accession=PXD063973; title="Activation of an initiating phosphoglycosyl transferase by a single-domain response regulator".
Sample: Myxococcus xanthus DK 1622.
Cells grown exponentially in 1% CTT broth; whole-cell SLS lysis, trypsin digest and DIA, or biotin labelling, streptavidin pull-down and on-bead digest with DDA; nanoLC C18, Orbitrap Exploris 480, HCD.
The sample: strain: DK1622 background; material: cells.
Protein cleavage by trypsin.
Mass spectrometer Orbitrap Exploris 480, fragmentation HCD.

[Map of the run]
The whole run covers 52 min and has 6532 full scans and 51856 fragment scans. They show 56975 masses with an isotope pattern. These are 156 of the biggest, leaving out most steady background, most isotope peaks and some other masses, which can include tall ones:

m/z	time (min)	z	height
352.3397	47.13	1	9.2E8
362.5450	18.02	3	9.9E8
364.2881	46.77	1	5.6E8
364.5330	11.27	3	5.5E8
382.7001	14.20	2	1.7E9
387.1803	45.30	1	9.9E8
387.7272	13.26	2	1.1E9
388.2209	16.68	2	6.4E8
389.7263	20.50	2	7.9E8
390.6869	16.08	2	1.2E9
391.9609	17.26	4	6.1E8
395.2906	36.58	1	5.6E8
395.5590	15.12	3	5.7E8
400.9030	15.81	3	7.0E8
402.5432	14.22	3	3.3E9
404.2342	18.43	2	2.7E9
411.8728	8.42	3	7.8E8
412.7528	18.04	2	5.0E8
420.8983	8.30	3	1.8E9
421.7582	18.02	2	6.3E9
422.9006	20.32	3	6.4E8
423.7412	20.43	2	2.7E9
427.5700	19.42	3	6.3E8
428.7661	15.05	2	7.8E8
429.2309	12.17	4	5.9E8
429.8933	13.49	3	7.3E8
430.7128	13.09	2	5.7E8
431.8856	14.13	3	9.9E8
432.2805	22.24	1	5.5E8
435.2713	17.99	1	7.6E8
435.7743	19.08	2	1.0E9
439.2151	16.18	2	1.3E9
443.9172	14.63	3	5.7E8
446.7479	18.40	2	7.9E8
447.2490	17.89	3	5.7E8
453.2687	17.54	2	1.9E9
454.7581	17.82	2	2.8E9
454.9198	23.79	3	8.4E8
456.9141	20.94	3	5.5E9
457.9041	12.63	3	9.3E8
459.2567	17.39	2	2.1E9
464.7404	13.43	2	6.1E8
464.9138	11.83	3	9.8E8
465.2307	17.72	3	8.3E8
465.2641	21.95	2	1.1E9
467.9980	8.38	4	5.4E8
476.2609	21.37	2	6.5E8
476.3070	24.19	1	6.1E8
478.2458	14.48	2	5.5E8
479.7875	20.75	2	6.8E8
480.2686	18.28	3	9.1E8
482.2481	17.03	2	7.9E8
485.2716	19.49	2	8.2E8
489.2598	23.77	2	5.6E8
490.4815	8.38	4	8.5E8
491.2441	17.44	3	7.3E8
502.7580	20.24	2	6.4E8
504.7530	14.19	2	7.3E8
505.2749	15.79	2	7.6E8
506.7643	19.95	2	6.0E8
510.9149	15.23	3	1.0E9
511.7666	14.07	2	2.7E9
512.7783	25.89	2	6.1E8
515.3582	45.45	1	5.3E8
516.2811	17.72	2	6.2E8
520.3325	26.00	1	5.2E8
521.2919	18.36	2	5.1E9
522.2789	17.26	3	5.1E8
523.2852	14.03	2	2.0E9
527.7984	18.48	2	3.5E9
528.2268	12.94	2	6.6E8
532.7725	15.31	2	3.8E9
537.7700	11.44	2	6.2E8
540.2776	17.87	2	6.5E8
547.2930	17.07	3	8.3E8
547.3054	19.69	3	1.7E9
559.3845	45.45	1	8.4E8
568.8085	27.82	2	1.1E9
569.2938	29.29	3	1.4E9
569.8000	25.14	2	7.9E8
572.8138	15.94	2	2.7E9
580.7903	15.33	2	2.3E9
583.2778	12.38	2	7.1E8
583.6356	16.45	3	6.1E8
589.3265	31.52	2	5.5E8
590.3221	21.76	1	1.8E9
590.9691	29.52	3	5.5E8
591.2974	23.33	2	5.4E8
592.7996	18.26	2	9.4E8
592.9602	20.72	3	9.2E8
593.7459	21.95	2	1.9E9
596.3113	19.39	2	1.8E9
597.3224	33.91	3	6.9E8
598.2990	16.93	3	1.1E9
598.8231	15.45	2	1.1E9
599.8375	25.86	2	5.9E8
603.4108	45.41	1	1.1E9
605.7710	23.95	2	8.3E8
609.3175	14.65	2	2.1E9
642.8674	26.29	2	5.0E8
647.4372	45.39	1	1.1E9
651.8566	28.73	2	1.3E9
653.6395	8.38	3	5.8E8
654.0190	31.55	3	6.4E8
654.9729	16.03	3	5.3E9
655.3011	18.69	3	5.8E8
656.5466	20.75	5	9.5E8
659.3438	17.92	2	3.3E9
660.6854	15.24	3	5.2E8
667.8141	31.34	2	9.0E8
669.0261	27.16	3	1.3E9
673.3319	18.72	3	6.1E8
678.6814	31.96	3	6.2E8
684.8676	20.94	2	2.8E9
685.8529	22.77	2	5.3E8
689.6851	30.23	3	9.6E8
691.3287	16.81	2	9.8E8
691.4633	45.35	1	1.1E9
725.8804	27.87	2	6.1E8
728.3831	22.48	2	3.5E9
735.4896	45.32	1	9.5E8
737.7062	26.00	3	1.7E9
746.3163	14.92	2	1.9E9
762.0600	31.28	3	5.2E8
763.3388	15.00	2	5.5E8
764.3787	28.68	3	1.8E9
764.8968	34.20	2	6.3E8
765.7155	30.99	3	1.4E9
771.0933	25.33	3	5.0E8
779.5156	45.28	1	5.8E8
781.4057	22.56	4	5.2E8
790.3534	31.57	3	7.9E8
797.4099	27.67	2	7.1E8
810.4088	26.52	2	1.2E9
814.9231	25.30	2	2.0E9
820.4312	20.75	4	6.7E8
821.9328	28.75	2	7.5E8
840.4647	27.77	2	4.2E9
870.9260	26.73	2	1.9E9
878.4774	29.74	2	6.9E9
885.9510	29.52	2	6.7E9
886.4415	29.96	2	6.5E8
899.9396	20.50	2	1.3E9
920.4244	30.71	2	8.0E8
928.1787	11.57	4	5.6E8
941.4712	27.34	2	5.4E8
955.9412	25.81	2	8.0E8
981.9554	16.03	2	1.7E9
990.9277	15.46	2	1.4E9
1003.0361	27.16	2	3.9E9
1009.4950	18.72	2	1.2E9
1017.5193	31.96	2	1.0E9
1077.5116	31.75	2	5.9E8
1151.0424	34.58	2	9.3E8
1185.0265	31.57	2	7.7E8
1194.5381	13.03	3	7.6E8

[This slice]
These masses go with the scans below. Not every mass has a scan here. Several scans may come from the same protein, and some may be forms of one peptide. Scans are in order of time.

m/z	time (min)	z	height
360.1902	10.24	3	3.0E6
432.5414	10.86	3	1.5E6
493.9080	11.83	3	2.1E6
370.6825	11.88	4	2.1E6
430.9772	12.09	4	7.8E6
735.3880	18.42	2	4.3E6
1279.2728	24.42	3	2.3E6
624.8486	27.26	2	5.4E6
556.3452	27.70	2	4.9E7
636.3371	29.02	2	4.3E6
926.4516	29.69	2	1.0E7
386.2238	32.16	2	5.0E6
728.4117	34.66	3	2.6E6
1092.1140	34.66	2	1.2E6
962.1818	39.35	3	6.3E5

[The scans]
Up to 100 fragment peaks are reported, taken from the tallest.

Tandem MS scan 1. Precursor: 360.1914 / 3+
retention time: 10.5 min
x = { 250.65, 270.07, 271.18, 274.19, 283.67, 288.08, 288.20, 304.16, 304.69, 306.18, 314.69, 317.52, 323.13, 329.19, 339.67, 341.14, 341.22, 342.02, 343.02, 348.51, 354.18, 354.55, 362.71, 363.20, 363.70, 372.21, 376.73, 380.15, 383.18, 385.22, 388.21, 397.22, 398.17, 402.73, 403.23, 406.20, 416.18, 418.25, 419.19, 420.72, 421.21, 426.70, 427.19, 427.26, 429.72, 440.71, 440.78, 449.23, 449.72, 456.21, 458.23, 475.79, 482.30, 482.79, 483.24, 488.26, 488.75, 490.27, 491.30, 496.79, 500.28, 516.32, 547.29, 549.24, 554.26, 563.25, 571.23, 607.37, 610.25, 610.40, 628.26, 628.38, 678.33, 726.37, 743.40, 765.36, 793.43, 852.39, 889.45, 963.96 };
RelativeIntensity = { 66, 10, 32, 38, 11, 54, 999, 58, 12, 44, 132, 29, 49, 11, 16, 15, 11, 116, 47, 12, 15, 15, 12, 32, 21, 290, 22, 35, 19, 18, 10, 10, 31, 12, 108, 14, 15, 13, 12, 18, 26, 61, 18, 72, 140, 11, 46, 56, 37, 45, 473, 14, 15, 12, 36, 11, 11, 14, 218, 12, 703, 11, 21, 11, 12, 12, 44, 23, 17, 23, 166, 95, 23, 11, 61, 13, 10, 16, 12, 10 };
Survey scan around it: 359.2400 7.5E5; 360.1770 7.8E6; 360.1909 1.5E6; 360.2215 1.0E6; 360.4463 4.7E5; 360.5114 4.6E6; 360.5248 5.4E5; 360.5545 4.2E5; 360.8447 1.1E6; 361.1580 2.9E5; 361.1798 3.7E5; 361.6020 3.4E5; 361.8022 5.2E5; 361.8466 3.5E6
Assignments: 304.16 (y2) | 339.67 (y5++) | 383.18 (y6++) | 419.19 (y3) | 426.70 (y7++) | 483.24 (y8++) | 547.29 (y4) | 678.33 (y5) | 765.36 (y6) | 852.39 (y7)
Candidates:
* ILSSMKDER: 90%
Further peaks fit a co-eluting peptide: YGNDKPDLR (3+, m/z 359.85): 288.20 (y2) | 403.23 (y3) | 500.28 (y4) | 628.38 (y5) | 743.40 (y6)

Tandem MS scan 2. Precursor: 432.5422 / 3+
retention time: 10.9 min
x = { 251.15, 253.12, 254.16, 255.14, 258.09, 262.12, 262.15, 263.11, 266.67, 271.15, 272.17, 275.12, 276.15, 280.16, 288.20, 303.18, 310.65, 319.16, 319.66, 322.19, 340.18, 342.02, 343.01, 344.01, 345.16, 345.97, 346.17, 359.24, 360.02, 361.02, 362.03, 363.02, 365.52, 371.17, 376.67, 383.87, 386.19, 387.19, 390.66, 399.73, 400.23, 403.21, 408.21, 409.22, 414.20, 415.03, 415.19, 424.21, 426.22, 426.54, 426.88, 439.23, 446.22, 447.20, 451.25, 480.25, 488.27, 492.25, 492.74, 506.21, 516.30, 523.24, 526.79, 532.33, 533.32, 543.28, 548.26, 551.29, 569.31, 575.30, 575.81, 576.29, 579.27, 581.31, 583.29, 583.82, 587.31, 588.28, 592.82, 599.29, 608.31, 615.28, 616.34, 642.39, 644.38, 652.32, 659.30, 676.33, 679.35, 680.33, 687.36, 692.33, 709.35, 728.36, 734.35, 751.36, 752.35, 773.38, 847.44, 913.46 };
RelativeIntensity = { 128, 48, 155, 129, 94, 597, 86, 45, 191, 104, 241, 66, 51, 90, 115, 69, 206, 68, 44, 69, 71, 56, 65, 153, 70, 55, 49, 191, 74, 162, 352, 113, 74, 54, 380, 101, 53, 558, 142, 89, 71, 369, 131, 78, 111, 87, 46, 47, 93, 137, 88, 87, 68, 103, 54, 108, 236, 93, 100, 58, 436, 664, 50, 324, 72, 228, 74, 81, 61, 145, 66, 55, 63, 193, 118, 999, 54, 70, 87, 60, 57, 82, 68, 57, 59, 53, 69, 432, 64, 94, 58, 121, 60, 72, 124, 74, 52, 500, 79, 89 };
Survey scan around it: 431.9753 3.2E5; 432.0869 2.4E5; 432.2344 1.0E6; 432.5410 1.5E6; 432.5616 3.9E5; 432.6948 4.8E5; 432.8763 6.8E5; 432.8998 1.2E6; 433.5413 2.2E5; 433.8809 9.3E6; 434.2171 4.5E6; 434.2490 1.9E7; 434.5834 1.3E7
Assignments: 253.12 (b5-H2O++) | 254.16 (y2-H2O) | 255.14 (y2-NH3) | 262.12 (b5++) | 271.15 (b3) | 272.17 (y2) | 310.65 (b6++) | 386.19 (y3-NH3) | 387.19 (y6++) | 390.66 (b7++) | 403.21 (y3) | 408.21 (b4) | 426.54 (precursor-H2O+++) | 447.20 (b8++) | 506.21 (b5-NH3) | 516.30 (y4) | 523.24 (b5) | 659.30 (y5-NH3) | 676.33 (y5) | 773.38 (y6)
Candidates:
* GGRHDPC(+57.02)IMPR: 99%

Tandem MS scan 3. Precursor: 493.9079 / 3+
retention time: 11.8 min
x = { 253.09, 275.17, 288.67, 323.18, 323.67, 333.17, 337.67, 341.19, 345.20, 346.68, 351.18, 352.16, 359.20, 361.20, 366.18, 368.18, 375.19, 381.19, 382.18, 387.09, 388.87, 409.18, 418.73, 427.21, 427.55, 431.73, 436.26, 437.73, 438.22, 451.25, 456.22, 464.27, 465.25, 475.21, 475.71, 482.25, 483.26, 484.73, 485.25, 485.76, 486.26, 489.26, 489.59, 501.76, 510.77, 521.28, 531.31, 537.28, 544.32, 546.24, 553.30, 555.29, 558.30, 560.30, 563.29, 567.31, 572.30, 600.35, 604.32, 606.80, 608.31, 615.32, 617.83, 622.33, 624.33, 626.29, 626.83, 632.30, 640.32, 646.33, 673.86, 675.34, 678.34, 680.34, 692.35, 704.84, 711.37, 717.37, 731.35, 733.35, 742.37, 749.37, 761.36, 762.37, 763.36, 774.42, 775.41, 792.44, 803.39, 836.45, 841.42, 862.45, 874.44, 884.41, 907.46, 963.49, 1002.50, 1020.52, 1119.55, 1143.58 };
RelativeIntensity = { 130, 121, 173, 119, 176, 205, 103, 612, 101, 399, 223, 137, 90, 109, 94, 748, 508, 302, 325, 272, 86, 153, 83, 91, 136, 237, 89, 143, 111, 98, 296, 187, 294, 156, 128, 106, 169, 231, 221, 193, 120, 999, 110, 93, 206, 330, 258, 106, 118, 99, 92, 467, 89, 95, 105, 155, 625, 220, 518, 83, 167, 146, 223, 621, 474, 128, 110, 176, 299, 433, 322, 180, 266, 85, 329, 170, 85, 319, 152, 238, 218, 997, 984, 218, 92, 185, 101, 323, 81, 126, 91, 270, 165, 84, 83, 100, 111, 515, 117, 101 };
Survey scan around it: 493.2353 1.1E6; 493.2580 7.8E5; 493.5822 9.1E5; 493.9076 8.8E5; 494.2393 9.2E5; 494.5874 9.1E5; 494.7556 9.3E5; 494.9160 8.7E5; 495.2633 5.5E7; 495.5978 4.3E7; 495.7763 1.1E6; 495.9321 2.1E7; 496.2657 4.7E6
Assignments: 323.67 (y5++) | 361.20 (y2) | 382.18 (b7++) | 388.87 (y10+++) | 409.18 (b8-NH3++) | 456.22 (y8++) | 475.21 (b9++) | 531.31 (y4) | 626.29 (b6) | 640.32 (y11++) | 646.33 (y5) | 704.84 (y12++) | 717.37 (y6) | 763.36 (b7)
Candidates:
* AEDRPGHADAVWR: 90%

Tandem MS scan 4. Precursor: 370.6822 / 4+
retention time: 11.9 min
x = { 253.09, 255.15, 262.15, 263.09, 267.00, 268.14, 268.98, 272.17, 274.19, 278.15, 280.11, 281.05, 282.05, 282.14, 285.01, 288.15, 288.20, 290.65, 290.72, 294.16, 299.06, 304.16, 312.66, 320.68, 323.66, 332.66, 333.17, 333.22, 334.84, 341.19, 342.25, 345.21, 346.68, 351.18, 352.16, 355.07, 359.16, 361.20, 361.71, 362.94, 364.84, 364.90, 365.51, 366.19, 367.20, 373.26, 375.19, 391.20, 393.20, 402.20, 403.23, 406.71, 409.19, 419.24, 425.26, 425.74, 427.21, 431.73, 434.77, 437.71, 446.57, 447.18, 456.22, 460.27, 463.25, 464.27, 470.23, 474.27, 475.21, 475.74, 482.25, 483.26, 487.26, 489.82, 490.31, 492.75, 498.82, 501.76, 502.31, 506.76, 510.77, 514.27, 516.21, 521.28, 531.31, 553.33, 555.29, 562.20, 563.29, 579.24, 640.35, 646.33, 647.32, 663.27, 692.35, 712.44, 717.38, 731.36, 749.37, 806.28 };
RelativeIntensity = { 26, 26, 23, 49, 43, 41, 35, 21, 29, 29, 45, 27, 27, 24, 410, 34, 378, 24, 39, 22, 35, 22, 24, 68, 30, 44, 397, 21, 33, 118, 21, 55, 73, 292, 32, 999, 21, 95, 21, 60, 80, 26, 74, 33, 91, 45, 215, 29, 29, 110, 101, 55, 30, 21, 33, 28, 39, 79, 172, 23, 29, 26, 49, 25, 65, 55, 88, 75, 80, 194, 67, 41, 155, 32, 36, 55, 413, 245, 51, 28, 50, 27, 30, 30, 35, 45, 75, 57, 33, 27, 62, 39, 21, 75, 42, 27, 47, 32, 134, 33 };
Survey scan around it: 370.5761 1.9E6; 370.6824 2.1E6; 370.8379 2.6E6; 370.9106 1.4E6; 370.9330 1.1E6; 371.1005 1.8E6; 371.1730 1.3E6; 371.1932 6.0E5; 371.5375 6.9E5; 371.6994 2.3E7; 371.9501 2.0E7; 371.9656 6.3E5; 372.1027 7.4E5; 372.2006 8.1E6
The same neutral mass as scan 3, in a different charge state and at about the same time. The peaks in common include that scan's b9++, y2, y4, y5, y6 and y8++.
Assignments: 361.20 (y2) | 366.19 (precursor-H2O++++) | 409.19 (b8-NH3++) | 427.21 (y11+++) | 456.22 (y8++) | 460.27 (y3) | 470.23 (y12+++) | 475.21 (b9++) | 514.27 (y4-NH3) | 531.31 (y4) | 646.33 (y5) | 717.38 (y6)
Candidates:
* AEDRPGHADAVWR: 90%

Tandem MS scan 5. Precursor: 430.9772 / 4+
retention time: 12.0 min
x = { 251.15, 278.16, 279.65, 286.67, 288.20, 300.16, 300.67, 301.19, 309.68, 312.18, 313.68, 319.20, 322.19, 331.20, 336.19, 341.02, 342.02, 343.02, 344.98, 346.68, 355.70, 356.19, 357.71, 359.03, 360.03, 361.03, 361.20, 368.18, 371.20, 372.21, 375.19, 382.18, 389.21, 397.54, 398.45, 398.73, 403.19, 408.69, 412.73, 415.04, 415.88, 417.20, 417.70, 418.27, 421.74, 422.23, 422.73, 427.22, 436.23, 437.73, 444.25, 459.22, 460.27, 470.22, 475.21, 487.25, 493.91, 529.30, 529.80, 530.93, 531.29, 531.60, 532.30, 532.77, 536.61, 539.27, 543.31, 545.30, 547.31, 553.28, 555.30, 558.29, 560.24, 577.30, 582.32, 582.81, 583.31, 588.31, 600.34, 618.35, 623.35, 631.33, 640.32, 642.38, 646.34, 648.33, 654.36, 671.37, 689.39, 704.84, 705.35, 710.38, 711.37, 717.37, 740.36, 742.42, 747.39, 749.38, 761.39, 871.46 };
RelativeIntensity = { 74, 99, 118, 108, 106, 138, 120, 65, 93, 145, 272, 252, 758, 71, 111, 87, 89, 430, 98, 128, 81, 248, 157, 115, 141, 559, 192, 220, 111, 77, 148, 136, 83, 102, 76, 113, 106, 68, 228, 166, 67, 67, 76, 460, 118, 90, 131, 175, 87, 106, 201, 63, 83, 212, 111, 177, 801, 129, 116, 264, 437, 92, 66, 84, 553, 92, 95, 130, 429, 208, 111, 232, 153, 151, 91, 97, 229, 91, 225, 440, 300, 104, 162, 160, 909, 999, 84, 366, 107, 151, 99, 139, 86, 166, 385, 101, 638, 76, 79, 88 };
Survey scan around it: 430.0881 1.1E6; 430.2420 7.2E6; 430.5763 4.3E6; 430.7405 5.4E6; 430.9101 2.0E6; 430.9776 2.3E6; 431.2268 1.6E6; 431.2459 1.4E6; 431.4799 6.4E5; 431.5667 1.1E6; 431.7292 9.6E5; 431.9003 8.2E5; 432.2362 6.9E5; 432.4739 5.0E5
Relative to scan 3, this peptide measures about 241.18 Da heavier. Recurring here: scan 3's y2, y5, y6, y11++ and y12++.
Assignments: 361.20 (y2) | 397.54 (b11+++) | 427.22 (y11+++) | 460.27 (y3) | 470.22 (y12+++) | 493.91 (y13+++) | 536.61 (y14+++) | 582.81 (y10++) | 631.33 (b12++) | 640.32 (y11++) | 646.34 (y5) | 704.84 (y12++) | 717.37 (y6) | 740.36 (y13++)
Candidates:
* LKAEDRPGHADAVWR: 99%

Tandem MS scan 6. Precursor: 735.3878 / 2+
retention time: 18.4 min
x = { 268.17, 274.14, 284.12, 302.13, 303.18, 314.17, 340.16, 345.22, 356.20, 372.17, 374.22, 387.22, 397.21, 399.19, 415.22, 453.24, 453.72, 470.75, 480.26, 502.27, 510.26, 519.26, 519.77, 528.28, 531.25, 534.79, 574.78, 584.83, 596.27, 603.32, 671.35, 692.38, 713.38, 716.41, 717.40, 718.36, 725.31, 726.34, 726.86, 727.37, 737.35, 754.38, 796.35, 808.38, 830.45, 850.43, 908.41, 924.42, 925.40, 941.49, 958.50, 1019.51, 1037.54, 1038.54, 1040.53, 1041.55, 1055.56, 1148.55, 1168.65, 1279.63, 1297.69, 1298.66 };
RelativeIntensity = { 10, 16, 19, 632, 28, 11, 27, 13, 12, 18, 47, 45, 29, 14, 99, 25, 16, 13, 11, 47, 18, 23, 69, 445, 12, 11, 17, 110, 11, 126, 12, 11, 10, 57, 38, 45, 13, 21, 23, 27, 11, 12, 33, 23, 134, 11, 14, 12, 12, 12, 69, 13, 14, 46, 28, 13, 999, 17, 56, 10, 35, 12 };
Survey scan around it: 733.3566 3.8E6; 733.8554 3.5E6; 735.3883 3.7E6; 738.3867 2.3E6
Assignments: 274.14 (a3) | 284.12 (b3-H2O) | 302.13 (b3) | 303.18 (y2) | 314.17 (int(AEL)) | 340.16 (int(PQN)) | 374.22 (y3) | 387.22 (a4) | 397.21 (b4-H2O) | 415.22 (b4) | 470.75 (y8-H2O++) | 502.27 (y4) | 519.77 (y9-NH3++) | 528.28 (y9++) | 584.83 (y10++) | 603.32 (y5) | 716.41 (y6) | 737.35 (b7-NH3) | 754.38 (b7) | 830.45 (y7) | 850.43 (b8-NH3) | 941.49 (y8-NH3) | 958.50 (y8) | 1037.54 (y9-H2O) | 1038.54 (y9-NH3) | 1055.56 (y9) | 1168.65 (y10) | 1297.69 (y11)
Candidates:
* TAELPQNLTQAQR: 99%

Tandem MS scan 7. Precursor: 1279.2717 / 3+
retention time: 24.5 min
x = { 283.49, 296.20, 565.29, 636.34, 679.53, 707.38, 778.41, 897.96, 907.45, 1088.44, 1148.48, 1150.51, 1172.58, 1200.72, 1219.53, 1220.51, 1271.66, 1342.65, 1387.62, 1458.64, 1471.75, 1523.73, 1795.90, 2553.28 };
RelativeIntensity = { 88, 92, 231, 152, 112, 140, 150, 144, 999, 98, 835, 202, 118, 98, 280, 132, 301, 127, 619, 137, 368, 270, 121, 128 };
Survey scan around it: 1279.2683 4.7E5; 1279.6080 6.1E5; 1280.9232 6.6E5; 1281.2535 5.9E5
Assignments: no assignments
Candidates: not identified

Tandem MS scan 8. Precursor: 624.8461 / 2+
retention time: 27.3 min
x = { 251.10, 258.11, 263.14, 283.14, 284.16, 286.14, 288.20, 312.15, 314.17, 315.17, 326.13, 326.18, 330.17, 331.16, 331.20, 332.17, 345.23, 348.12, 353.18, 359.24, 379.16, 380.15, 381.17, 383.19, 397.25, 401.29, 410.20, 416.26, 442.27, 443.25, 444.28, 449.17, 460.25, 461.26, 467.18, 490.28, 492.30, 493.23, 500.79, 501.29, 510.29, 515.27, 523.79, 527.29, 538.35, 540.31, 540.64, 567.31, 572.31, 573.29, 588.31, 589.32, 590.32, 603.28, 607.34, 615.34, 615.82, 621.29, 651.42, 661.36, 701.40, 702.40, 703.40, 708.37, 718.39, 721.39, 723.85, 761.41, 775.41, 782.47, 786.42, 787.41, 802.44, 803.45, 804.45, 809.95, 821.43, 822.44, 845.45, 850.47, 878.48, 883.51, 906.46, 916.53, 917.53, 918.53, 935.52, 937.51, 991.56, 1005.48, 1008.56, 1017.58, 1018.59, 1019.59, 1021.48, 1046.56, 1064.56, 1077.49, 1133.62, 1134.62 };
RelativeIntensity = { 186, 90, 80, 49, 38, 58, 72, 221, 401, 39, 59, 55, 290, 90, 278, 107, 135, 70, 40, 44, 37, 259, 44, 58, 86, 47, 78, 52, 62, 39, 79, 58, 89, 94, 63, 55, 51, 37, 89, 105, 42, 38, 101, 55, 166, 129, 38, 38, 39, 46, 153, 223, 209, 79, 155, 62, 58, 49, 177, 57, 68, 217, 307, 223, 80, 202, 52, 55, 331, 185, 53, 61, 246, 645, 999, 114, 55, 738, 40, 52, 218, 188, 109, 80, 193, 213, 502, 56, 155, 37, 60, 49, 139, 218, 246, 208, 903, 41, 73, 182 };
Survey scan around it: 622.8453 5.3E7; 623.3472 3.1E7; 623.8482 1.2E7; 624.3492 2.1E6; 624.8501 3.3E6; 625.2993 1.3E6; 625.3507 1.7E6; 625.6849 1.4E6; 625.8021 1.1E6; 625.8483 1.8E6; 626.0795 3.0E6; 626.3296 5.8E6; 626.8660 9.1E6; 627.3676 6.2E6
Assignments: 314.17 (b3) | 331.20 (y3) | 379.16 (int(TNY)) | 444.28 (y4) | 510.29 (b5-H2O) | 589.32 (y10++) | 590.32 (y5-NH3) | 607.34 (y5) | 721.39 (y6) | 822.44 (y7) | 935.52 (y8) | 1046.56 (y9-H2O) | 1064.56 (y9)
Candidates:
* AIEITNYLSPK: 99%
Further peaks fit a co-eluting peptide: DSYTMLHLLR (2+, m/z 624.82): 288.20 (y2) | 401.29 (y3) | 467.18 (b4) | 538.35 (y4) | 782.47 (y6) | 883.51 (y7) | 1133.62 (y9)

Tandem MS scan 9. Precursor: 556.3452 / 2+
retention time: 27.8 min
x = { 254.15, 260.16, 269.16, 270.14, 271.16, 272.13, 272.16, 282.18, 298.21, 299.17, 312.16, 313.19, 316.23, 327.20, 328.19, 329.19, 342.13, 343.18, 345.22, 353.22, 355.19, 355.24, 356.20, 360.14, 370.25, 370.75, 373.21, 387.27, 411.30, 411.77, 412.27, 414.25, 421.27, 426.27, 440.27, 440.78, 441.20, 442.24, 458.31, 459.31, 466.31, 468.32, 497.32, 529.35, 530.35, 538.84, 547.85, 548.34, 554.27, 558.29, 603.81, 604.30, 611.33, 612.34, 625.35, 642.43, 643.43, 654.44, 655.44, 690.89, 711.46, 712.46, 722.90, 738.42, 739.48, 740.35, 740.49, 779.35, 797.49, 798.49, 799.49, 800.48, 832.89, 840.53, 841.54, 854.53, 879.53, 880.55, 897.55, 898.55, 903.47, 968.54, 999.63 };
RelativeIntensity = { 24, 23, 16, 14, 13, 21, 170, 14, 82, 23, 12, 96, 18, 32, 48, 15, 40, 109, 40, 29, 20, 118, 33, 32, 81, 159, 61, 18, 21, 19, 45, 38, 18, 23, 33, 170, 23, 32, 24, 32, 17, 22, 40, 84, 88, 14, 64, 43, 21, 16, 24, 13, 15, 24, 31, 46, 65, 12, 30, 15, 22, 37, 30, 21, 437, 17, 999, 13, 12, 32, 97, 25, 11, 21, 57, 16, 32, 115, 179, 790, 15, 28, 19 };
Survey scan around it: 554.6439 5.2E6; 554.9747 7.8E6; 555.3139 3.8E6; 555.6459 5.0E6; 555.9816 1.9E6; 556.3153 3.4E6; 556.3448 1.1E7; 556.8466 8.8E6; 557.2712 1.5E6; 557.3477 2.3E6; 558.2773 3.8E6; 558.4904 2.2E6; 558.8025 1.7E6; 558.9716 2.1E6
Assignments: 254.15 (b3-H2O) | 272.16 (b3) | 282.18 (int(PIA)) | 353.22 (int(PIAA)) | 370.25 (y7++) | 373.21 (b4) | 387.27 (y3) | 411.77 (y8-H2O++) | 440.27 (y9-H2O++) | 458.31 (y4) | 466.31 (int(PIAAI)) | 529.35 (y5) | 642.43 (y6) | 739.48 (y7) | 840.53 (y8) | 879.53 (y9-H2O) | 897.55 (y9)
Candidates:
* TLGTPIAAIVR: 99%

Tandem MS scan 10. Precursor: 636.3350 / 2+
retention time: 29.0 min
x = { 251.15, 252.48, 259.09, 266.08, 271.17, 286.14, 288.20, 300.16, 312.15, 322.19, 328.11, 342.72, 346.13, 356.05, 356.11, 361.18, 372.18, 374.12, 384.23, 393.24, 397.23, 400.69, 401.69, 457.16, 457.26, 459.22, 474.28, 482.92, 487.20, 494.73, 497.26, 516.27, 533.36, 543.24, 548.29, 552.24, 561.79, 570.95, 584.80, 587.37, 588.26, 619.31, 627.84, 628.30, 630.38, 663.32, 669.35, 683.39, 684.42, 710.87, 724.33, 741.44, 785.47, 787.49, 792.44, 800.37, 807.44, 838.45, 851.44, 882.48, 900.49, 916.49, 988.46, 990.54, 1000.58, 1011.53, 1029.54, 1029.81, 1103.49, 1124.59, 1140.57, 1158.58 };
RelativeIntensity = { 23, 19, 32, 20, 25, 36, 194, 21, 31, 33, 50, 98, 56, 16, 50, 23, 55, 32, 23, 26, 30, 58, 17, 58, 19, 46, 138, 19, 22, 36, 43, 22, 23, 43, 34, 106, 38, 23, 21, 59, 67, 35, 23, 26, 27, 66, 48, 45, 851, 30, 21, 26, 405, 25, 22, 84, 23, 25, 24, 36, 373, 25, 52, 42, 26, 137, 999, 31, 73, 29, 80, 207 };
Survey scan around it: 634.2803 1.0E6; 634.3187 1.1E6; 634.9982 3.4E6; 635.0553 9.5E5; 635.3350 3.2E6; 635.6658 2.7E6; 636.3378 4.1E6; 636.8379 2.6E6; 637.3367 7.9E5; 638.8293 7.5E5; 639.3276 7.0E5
Assignments: 259.09 (int(EE)) | 271.17 (y2-NH3) | 288.20 (y2) | 328.11 (int(EDT-H2O)) | 342.72 (y5++) | 346.13 (int(EDT)) | 356.11 (int(EED-H2O)) | 372.18 (b3) | 374.12 (int(EED)) | 384.23 (y6-H2O++) | 393.24 (y6++) | 457.26 (y3-NH3) | 474.28 (y3) | 487.20 (b4) | 587.37 (y4) | 588.26 (b5) | 684.42 (y5) | 785.47 (y6) | 882.48 (y7-H2O) | 900.49 (y7) | 1011.53 (y8-H2O) | 1029.54 (y8) | 1140.57 (y9-H2O) | 1158.58 (y9)
Candidates:
* LEEDTPLWLR: 99%

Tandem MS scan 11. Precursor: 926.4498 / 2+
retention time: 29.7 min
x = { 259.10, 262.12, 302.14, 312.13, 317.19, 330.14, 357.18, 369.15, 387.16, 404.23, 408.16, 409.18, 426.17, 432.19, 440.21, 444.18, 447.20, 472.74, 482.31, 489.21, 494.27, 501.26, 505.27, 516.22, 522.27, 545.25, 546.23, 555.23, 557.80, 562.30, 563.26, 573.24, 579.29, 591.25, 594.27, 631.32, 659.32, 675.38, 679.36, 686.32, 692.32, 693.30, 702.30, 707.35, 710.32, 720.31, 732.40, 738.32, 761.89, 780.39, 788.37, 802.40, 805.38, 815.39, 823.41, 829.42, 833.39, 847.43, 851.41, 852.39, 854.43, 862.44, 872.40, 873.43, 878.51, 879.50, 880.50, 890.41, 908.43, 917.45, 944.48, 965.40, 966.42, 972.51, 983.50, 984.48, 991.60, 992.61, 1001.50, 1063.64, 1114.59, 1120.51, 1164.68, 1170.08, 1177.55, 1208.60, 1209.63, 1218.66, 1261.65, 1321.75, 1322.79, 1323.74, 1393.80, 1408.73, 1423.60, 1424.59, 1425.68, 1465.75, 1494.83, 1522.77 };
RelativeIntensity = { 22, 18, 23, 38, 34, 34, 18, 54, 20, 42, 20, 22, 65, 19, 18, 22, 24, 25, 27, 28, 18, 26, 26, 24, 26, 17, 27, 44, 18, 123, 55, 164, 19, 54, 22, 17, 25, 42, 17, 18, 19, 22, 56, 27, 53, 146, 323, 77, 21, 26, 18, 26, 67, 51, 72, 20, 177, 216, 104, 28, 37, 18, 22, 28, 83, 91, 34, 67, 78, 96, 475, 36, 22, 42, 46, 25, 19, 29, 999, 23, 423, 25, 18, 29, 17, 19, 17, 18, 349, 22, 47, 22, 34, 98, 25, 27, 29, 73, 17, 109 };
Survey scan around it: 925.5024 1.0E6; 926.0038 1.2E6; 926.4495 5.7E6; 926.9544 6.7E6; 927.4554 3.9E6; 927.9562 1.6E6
Assignments: no assignments
Candidates: not identified

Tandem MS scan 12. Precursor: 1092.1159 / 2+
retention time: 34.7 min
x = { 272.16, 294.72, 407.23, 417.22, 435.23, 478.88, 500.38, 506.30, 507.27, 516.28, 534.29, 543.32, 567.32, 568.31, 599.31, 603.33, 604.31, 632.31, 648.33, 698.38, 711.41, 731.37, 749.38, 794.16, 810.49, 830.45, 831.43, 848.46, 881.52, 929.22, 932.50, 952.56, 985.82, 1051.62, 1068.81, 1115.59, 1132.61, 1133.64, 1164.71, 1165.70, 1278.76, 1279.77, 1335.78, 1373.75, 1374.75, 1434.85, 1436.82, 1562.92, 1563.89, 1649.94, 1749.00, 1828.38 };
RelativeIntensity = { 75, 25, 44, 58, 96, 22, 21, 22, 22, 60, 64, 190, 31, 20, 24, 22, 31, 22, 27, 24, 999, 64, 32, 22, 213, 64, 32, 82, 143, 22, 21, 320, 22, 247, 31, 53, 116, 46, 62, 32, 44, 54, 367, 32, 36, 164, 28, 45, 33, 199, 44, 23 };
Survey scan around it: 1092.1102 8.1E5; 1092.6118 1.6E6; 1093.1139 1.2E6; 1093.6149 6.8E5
Assignments: 272.16 (b3) | 407.23 (a4) | 417.22 (b4-H2O) | 435.23 (b4) | 506.30 (a5) | 516.28 (b5-H2O) | 534.29 (b5) | 543.32 (y5) | 711.41 (y7) | 731.37 (b7-H2O) | 749.38 (b7) | 810.49 (y8) | 830.45 (b8-H2O) | 831.43 (b8-NH3) | 848.46 (b8) | 881.52 (y9) | 952.56 (y10) | 1051.62 (y11) | 1115.59 (b11-NH3) | 1132.61 (b11) | 1164.71 (y12) | 1278.76 (y13) | 1279.77 (y13 iso1) | 1335.78 (y14) | 1373.75 (b14) | 1374.75 (b14 iso1) | 1434.85 (y15) | 1562.92 (y16) | 1649.94 (y17) | 1749.00 (y18)
Candidates:
* TVAYVSQVGNLVAAVPAPGLTR: 99%

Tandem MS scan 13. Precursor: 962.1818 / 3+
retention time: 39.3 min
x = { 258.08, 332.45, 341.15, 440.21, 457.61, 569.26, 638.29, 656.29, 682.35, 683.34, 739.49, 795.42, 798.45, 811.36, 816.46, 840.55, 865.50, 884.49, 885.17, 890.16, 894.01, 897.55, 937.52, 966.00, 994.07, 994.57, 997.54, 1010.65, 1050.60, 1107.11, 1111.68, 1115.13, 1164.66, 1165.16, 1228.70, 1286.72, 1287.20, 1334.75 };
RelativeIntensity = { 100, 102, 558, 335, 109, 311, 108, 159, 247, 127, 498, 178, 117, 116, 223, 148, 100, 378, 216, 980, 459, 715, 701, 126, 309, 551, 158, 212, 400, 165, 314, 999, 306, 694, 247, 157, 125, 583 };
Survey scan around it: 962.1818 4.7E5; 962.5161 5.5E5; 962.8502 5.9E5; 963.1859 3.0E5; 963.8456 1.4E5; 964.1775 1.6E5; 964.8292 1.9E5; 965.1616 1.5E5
Assignments: 341.15 (int(PDQ)) | 440.21 (int(PDQV)) | 569.26 (int(PDQVE)) | 638.29 (b6-H2O) | 656.29 (b6) | 682.35 (int(PDQVEL)) | 739.49 (y7) | 865.50 (y16++) | 890.16 (y25+++) | 894.01 (y17++) | 897.55 (y9) | 937.52 (y18++) | 994.07 (y19++) | 994.57 (y19++ iso1) | 1010.65 (y10) | 1050.60 (y20++) | 1111.68 (y11) | 1115.13 (y21++) | 1164.66 (y22++) | 1165.16 (y22++ iso1) | 1228.70 (y23++) | 1334.75 (y25++)
Candidates:
* SEPDQVELLSGVFEDKTLGTPIAAIVR: 50%
* SEPDQVEILSGVFEDKTLGTPIAAIVR: 50%

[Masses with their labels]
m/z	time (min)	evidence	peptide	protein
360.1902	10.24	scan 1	ILSSMKDER	gnd
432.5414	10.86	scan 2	GGRHDPC(+57.02)IMPR	aroC
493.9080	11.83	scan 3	AEDRPGHADAVWR	aroC
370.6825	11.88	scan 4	AEDRPGHADAVWR	aroC
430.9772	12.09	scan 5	LKAEDRPGHADAVWR	aroC
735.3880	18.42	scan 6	TAELPQNLTQAQR	gnd
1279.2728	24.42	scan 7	no label	-
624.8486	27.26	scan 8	AIEITNYLSPK	Antibiotic biosynthesis protein (Q1D6P0)
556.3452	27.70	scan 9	TLGTPIAAIVR	aroC
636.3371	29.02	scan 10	LEEDTPLWLR	Antibiotic biosynthesis protein (Q1D6P0)
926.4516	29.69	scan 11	no label	-
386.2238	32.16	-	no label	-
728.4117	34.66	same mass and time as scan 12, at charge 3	TVAYVSQVGNLVAAVPAPGLTR	aroC
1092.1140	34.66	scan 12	TVAYVSQVGNLVAAVPAPGLTR	aroC
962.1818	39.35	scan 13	SEPDQVELLSGVFEDKTLGTPIAAIVR (I or L uncertain)	aroC

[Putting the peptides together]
- Scans 1 and 6: 2 peptides of 6-phosphogluconate dehydrogenase, decarboxylating (gnd, Q1DDR1). These scans cover residues 291-299 and 437-449 of its 474 residues.
- Scans 2, 3, 4, 5, 9, 12 and 13: 6 peptides of Chorismate synthase (aroC, Q1D6K7). These scans cover residues 58-84, 96-110, 152-173 and 302-312 of its 339 residues.
- Scans 8 and 10: 2 peptides of Antibiotic biosynthesis protein (MXAN_3488, Q1D6P0). These scans cover residues 182-191 and 462-472 of its 529 residues.